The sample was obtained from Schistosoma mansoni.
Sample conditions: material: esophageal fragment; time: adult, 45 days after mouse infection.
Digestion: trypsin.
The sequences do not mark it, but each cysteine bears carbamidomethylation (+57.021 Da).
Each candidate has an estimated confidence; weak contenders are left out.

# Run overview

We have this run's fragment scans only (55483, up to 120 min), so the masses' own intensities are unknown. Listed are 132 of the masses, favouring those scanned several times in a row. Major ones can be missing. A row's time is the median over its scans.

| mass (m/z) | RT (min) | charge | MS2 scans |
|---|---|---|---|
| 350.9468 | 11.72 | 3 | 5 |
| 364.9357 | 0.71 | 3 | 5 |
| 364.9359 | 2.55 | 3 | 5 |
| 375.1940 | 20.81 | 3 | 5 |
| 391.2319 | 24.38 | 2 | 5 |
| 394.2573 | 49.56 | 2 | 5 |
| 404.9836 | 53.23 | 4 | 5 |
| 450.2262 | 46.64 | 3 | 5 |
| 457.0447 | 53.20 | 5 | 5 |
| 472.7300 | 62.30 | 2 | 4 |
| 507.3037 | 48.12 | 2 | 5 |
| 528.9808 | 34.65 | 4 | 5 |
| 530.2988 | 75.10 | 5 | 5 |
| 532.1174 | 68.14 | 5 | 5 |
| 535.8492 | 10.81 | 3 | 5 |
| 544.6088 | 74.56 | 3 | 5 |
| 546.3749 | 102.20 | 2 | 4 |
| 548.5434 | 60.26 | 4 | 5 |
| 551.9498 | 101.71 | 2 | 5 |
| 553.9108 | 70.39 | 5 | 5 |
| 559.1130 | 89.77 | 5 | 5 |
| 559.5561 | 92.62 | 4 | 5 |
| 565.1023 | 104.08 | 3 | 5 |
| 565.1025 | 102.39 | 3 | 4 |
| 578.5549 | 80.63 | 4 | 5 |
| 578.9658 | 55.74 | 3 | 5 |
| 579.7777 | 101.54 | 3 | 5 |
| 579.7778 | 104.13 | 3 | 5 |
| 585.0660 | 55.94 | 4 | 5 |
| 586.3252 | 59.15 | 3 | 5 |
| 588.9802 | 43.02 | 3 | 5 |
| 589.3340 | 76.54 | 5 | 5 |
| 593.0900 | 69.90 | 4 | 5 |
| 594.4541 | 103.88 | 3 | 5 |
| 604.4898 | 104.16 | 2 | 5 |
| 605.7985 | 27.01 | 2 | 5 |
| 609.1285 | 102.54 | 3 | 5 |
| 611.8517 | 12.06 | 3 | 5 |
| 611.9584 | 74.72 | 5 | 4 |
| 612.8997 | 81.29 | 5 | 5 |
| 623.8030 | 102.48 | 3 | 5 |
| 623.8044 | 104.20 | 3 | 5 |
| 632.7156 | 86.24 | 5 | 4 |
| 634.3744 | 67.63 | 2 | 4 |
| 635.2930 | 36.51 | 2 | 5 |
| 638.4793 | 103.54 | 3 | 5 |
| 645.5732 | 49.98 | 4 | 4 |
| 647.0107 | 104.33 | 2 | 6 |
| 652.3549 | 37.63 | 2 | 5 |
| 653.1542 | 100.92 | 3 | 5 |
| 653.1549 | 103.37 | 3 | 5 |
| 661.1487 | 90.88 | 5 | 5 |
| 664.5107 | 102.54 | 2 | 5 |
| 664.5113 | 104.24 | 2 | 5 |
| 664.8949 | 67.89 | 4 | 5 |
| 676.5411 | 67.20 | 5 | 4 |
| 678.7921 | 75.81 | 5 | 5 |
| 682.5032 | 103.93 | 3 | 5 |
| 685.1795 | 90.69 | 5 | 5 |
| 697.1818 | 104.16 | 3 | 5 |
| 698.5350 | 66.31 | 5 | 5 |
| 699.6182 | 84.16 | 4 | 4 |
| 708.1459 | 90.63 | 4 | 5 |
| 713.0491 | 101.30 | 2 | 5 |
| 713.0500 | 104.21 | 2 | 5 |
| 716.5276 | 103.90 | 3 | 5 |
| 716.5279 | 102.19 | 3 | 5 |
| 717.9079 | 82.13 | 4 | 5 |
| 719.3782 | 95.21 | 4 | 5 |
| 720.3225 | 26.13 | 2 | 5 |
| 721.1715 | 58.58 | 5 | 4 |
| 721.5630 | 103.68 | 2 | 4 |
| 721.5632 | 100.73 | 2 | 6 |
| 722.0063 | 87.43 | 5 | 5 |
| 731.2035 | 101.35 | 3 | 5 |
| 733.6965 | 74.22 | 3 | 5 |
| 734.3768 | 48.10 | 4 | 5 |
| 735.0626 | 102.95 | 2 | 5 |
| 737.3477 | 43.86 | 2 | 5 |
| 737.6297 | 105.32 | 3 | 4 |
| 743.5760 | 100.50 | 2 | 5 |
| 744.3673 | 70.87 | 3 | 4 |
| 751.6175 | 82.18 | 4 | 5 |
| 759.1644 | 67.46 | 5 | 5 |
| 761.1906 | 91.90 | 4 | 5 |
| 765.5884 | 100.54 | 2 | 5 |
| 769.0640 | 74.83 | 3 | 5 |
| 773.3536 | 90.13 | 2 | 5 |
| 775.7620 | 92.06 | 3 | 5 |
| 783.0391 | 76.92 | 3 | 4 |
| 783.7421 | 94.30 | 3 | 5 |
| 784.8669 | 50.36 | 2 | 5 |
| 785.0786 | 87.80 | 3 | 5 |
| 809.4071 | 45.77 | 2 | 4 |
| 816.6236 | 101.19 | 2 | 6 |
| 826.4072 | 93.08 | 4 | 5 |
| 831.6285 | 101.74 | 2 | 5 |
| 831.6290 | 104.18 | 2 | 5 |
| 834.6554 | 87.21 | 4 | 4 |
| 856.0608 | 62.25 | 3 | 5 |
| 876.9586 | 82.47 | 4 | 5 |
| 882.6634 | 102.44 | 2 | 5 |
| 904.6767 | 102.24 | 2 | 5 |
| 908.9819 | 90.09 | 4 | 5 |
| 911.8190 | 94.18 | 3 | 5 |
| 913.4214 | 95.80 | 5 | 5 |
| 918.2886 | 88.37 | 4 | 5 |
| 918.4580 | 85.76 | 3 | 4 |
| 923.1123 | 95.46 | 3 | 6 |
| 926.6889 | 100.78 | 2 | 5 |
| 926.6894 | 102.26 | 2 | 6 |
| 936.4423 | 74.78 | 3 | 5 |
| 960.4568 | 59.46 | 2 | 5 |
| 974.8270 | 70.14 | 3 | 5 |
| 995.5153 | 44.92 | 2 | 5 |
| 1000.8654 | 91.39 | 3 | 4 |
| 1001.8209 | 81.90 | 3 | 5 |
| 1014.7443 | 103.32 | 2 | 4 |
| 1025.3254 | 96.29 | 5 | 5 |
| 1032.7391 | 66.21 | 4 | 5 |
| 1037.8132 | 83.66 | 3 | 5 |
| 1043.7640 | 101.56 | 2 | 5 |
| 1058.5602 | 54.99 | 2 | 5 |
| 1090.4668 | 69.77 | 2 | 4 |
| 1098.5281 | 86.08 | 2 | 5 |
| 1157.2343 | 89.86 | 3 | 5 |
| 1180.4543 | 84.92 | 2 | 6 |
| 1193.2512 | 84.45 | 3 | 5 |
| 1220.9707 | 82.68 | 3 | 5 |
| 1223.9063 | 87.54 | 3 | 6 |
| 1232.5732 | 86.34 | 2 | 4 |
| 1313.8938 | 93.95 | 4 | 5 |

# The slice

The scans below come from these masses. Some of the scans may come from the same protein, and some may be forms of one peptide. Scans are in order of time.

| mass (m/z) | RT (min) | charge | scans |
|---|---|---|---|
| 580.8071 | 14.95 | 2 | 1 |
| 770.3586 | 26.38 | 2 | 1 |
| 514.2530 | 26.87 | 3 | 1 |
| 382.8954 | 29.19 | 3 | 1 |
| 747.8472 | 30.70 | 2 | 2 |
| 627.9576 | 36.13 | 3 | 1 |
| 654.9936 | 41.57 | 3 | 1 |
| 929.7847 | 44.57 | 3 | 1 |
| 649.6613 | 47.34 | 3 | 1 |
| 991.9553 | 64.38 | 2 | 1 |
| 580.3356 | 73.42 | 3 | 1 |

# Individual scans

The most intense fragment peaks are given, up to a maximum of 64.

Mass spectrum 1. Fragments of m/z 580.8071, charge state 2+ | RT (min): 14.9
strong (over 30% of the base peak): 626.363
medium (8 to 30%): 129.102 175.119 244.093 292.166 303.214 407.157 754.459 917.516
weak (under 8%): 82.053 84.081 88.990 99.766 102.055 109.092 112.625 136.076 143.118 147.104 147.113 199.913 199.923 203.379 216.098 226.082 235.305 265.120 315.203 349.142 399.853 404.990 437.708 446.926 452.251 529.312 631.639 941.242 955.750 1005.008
Ion assignments: 84.081 [imm. K-NH3]; 102.055 [imm. E]; 136.076 [imm. Y]; 175.119 [y1]; 216.098 [a2]; 226.082 [b2-H2O]; 244.093 [b2]; 292.166 [internal YK]; 303.214 [y2]; 407.157 [b3]; 452.251 [internal KPPE]; 529.312 [y4]; 626.363 [y5]; 754.459 [y6]; 917.516 [y7]
Putative IDs:
1) NEYKPPEKR [confident, 99%]
From: Rho GDP-dissociation inhibitor-related (G4VK76)

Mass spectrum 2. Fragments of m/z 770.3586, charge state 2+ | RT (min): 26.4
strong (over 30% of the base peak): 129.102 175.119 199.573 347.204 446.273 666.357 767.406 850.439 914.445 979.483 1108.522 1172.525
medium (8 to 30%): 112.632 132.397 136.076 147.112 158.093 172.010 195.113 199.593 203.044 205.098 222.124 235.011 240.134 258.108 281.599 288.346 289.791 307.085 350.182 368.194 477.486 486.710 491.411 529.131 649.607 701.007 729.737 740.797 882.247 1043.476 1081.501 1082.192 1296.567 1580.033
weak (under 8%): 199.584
Ion assignments: 136.076 [imm. Y]; 158.093 [y1-NH3]; 175.119 [y1]; 222.124 [b2-H2O]; 240.134 [b2]; 258.108 [internal QE]; 347.204 [y3]; 350.182 [b3-H2O]; 368.194 [b3]; 446.273 [y4]; 666.357 [y6]; 767.406 [y7]; 850.439 [y8-CH4SO]; 914.445 [y8]; 979.483 [y9-CH4SO]; 1043.476 [y9]; 1108.522 [y10-CH4SO]; 1172.525 [y10]
Putative IDs:
1) [-17.0265]-QKQEEM[+15.9949]TGYVATR [confident, 99%]
From: mitogen-activated protein kinase (A0A3Q0KM47)

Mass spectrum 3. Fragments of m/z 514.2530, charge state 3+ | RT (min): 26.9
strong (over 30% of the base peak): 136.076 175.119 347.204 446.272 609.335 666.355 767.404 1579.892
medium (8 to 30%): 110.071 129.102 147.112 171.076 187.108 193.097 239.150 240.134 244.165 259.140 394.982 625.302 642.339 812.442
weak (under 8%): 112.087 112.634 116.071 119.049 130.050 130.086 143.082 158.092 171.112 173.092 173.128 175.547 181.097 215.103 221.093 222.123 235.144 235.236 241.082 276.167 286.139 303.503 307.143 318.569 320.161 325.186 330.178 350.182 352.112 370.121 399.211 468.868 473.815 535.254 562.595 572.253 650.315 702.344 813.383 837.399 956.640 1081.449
Relative to scan 2, the neutral mass is about 1.03 Da heavier. The peaks in common include that scan's y1, y3, y4, y6 and y7.
Ion assignments: 112.087 [imm. R-NH3]; 136.076 [imm. Y]; 158.092 [y1-NH3]; 171.112 [internal VA]; 173.092 [internal AT]; 175.119 [y1]; 193.097 [internal GY-CO]; 221.093 [internal GY]; 239.150 [b2-H2O]; 240.134 [b2-NH3]; 259.140 [y2-NH3]; 276.167 [y2]; 320.161 [internal GYV]; 330.178 [y3-NH3]; 347.204 [y3]; 446.272 [y4]; 609.335 [y5]; 666.355 [y6]; 767.404 [y7]
Putative IDs:
1) QKQEEMTGYVATR [confident, 99%]
From: mitogen-activated protein kinase (A0A3Q0KM47)

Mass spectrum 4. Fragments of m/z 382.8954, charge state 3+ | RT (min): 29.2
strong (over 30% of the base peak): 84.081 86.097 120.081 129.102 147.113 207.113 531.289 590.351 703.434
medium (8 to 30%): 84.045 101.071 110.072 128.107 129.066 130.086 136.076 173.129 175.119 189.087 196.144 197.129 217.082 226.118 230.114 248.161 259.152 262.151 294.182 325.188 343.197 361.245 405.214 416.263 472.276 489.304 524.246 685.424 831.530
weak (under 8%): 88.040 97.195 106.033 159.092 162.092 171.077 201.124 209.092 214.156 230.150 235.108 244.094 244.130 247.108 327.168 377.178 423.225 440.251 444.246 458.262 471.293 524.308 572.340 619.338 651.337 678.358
Ion assignments: 84.045 [imm. Q-NH3]; 84.081 [imm. K-NH3]; 86.097 [imm. L/I]; 88.040 [imm. D]; 101.071 [imm. Q]; 129.102 [y1-H2O]; 130.086 [y1-NH3]; 147.113 [y1]; 173.129 [a2]; 201.124 [b2]; 230.150 [y2-H2O]; 248.161 [y2]; 325.188 [internal LTQ-H2O]; 343.197 [internal LTQ]; 361.245 [y3]; 444.246 [b4]; 458.262 [internal TDKL]; 471.293 [y4-H2O]; 472.276 [y4-NH3]; 489.304 [y4]; 524.308 [y9++]; 572.340 [y5-H2O]; 590.351 [y5]; 685.424 [y6-H2O]; 703.434 [y6]; 831.530 [y7]
Putative IDs:
1) VTDKLTQLTK [confident, 99%]
From: proteasome endopeptidase complex (G4V926)

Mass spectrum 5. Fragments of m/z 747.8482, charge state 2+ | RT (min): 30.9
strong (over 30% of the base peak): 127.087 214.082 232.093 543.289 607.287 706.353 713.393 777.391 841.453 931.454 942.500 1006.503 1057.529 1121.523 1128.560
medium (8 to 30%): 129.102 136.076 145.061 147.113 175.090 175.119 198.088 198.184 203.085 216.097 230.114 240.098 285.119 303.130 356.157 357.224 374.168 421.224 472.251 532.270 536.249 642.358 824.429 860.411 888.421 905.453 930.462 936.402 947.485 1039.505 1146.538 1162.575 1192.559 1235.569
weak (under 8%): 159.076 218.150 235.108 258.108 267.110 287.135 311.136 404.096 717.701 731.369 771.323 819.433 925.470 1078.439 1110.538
Ion assignments: 145.061 [b2]; 159.076 [internal SA]; 175.119 [y1]; 198.088 [internal GSA-H2O]; 214.082 [b3-H2O]; 216.097 [internal GSA]; 230.114 [internal TQ]; 232.093 [b3]; 258.108 [internal AAD]; 285.119 [b4-H2O]; 287.135 [internal GSAA]; 303.130 [b4]; 356.157 [b5-H2O]; 357.224 [y3-CH4SO]; 374.168 [b5]; 421.224 [y3]; 472.251 [y4-CH4SO]; 536.249 [y4]; 543.289 [y5-CH4SO]; 607.287 [y5]; 642.358 [y6-CH4SO]; 706.353 [y6]; 713.393 [y7-CH4SO]; 771.323 [b9-H2O]; 777.391 [y7]; 841.453 [y8-CH4SO]; 905.453 [y8]; 942.500 [y9-CH4SO]; 1006.503 [y9]; 1057.529 [y10-CH4SO]; 1121.523 [y10]; 1128.560 [y11-CH4SO]; 1192.559 [y11]
Putative IDs:
1) SGSAADTQAVADM[+15.9949]VR [confident, 99%]
From: proteasome endopeptidase complex (G4V926)

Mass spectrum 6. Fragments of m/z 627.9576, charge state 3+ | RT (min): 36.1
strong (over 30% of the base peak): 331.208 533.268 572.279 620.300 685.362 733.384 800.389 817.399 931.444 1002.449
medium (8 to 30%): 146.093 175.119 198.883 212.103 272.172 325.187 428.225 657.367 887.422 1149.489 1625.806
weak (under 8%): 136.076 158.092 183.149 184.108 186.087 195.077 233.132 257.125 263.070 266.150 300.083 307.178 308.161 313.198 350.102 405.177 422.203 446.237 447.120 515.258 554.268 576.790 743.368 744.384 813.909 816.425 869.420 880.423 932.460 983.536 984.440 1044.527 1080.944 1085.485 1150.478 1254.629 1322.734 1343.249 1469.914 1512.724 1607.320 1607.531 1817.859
Ion assignments: 158.092 [y1-NH3]; 175.119 [y1]; 212.103 [a2]; 313.198 [y3-H2O]; 331.208 [y3]; 428.225 [y4-NH3]; 515.258 [y5-NH3]; 800.389 [y7]; 869.420 [y8-H2O]; 887.422 [y8]
Putative IDs:
1) [-17.0265]-QQNQSTDPLSHMSNVGR [unlikely, 30%]
2) anything else [likely, 70%]
From: Protein kinase (A0A3Q0KR27), if the peptide is right

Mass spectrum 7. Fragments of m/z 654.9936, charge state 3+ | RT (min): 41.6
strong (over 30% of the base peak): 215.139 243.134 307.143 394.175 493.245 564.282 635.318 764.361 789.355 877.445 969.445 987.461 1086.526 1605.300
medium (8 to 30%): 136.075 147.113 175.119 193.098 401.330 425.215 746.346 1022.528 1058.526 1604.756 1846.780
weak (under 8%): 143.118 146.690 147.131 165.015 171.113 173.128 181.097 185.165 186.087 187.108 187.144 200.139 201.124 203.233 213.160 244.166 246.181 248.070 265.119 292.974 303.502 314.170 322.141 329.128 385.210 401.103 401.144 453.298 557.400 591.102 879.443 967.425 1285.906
Ion assignments: 143.118 [internal AV-CO]; 147.113 [y1]; 171.113 [internal AV]; 173.128 [internal TV-CO]; 185.165 [internal VL-CO]; 187.108 [internal VS]; 201.124 [internal TV]; 213.160 [internal VL]; 215.139 [a2]; 243.134 [b2]; 248.070 [internal SC]; 307.143 [y2]; 314.170 [internal LEA]; 385.210 [internal LEAA]; 394.175 [y3]; 493.245 [y4]; 564.282 [y5]; 635.318 [y6]; 746.346 [y7-H2O]; 764.361 [y7]; 789.355 [b6]; 877.445 [y8]; 969.445 [b8-H2O]; 987.461 [b8]; 1022.528 [b9-CH4SO]; 1058.526 [a9]; 1086.526 [b9]
Putative IDs:
1) LEM[+15.9949]NREPTVLEAAVSCK [confident, 99%]
From: proteasome endopeptidase complex (G4V926)

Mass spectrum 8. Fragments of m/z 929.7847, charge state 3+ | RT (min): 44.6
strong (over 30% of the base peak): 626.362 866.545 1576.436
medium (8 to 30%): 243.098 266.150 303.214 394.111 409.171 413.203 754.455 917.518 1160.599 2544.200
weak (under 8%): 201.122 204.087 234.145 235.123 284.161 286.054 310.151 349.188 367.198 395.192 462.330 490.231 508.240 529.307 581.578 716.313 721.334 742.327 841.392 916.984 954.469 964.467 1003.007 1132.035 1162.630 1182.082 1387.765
Against scan 1, the neutral mass is about 1626.73 Da heavier. Recurring here: that scan's y2, y4, y5, y6 and y7.
Ion assignments: 243.098 [b2]; 266.150 [internal PSV-H2O]; 284.161 [internal PSV]; 303.214 [y2]; 409.171 [b4-H2O]; 413.203 [internal EPSV]; 508.240 [b5-H2O]; 529.307 [y4]; 626.362 [y5]; 754.455 [y6]; 917.518 [y7]; 1160.599 [y9]; 1387.765 [y11]
Putative IDs:
1) [+42.0106]-AEPSVEEGDLESDVKNEYKPPEKR [probable, 90%]
From: Rho GDP-dissociation inhibitor-related (G4VK76)

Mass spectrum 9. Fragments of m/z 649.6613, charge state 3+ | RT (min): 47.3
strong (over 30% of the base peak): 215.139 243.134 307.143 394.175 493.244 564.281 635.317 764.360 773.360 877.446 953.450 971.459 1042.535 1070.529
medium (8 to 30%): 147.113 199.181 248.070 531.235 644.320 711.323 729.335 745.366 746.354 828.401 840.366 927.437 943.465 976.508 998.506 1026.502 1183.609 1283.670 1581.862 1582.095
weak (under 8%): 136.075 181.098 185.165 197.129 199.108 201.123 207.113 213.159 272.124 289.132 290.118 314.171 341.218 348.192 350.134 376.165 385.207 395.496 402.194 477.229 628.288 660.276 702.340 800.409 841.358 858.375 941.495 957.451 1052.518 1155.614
Relative to scan 7, the neutral mass is about 16.00 Da lighter. The peaks in common include scan 7's y1, y2, y3, y4, y5, y6, y7 and y8. Shifted by that mass: that scan's b6 to 773.360, b8 to 971.459, b9 to 1070.529.
Ion assignments: 147.113 [y1]; 181.098 [internal PT-H2O]; 185.165 [internal VL-CO]; 199.108 [internal PT]; 201.123 [internal TV]; 213.159 [internal VL]; 215.139 [a2]; 243.134 [b2]; 248.070 [internal SC]; 272.124 [internal EAA]; 289.132 [y2-H2O]; 290.118 [y2-NH3]; 307.143 [y2]; 314.171 [internal LEA]; 376.165 [y3-H2O]; 385.207 [internal LEAA]; 394.175 [y3]; 402.194 [internal MNR]; 477.229 [b8-H2O++]; 493.244 [y4]; 531.235 [internal EMNR]; 564.281 [y5]; 635.317 [y6]; 644.320 [b5]; 745.366 [a6]; 746.354 [y7-H2O]; 764.360 [y7]; 773.360 [b6]; 877.446 [y8]; 943.465 [a8]; 953.450 [b8-H2O]; 971.459 [b8]; 976.508 [y9]; 1042.535 [a9]; 1052.518 [b9-H2O]; 1070.529 [b9]; 1155.614 [a10]; 1183.609 [b10]
Putative IDs:
1) LEMNREPTVLEAAVSCK [confident, 99%]
From: proteasome endopeptidase complex (G4V926)

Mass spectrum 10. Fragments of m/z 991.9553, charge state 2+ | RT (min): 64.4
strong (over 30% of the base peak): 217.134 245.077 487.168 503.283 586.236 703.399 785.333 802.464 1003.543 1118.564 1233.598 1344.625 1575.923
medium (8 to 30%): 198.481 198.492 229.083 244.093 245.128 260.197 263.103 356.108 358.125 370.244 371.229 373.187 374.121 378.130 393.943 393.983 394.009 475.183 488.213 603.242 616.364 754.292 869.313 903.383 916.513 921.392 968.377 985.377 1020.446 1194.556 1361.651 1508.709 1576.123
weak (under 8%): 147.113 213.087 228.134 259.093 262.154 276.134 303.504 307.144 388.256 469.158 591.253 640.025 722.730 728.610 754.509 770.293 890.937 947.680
Ion assignments: 147.113 [y1]; 260.197 [y2]; 263.103 [b2]; 370.244 [y3-H2O]; 371.229 [y3-NH3]; 373.187 [internal PFQ]; 378.130 [b3]; 388.256 [y3]; 475.183 [b4]; 488.213 [internal DPFQ]; 503.283 [y4]; 603.242 [internal PFQDD]; 616.364 [y5]; 703.399 [y6]; 802.464 [y7]; 916.513 [y8]; 1003.543 [y9]; 1118.564 [y10]; 1233.598 [y11]; 1344.625 [y12-NH3]; 1361.651 [y12]
Putative IDs:
1) FDDPFQDDSNVSLDQLK [confident, 99%]
From: mitogen-activated protein kinase (A0A3Q0KM47)

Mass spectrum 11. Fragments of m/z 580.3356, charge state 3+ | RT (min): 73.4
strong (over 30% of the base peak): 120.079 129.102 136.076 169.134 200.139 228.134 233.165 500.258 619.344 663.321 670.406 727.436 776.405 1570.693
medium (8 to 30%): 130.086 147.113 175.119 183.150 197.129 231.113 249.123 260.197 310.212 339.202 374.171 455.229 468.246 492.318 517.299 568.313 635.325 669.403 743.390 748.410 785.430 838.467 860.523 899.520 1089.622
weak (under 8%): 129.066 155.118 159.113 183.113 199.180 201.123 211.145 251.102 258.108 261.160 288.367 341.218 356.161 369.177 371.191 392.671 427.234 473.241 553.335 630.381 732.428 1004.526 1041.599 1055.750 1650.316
Ion assignments: 129.102 [y1-H2O]; 130.086 [y1-NH3]; 147.113 [y1]; 200.139 [a2]; 228.134 [b2]; 260.197 [y2]; 341.218 [b3]; 427.234 [b7++]
Putative IDs:
1) NLLNQRNEQIKQLK [likely, 75%]
2) anything else [unlikely, 25%]
From: Rpgr-interacting protein 1 related (A0A3Q0KRJ3), if the peptide is right
Another precursor seems to contribute: SRQQYIINILSAAKIPFEVK, charge 4, m/z 580.34; its peaks: 500.258 [b4]; 619.344 [y5]; 663.321 [b5]; 732.428 [y6]; 776.405 [b6]; 860.523 [y7]

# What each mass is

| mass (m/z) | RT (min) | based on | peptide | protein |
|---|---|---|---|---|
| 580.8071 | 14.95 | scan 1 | NEYKPPEKR | Rho GDP-dissociation inhibitor-related (G4VK76) |
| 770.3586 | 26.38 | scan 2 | [-17.0265]-QKQEEM[+15.9949]TGYVATR | mitogen-activated protein kinase (A0A3Q0KM47) |
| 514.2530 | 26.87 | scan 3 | QKQEEMTGYVATR | mitogen-activated protein kinase (A0A3Q0KM47) |
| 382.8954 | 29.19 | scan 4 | VTDKLTQLTK | proteasome endopeptidase complex (G4V926) |
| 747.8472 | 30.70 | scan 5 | SGSAADTQAVADM[+15.9949]VR | proteasome endopeptidase complex (G4V926) |
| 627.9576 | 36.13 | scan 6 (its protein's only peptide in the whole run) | [-17.0265]-QQNQSTDPLSHMSNVGR (only a guess) | Protein kinase (A0A3Q0KR27), if the peptide is right (rests on one peptide) |
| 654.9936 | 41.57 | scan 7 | LEM[+15.9949]NREPTVLEAAVSCK | proteasome endopeptidase complex (G4V926) |
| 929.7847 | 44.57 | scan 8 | [+42.0106]-AEPSVEEGDLESDVKNEYKPPEKR | Rho GDP-dissociation inhibitor-related (G4VK76) |
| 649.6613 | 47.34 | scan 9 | LEMNREPTVLEAAVSCK | proteasome endopeptidase complex (G4V926) |
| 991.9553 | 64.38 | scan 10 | FDDPFQDDSNVSLDQLK | mitogen-activated protein kinase (A0A3Q0KM47) |
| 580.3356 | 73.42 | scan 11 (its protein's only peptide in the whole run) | NLLNQRNEQIKQLK (uncertain) | Rpgr-interacting protein 1 related (A0A3Q0KRJ3), if the peptide is right (rests on one peptide) |

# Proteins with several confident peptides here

- Scans 1 and 8: 2 peptides of Rho GDP-dissociation inhibitor-related (G4VK76). These scans cover residues 2-25 of its 200 residues.
- Scans 2, 3 and 10: 2 peptides of mitogen-activated protein kinase (A0A3Q0KM47). These scans cover residues 177-189 and 326-342 of its 370 residues.
- Scans 4, 5, 7 and 9: 3 peptides of proteasome endopeptidase complex (G4V926). These scans cover residues 55-64, 71-85 and 93-109 of its 225 residues.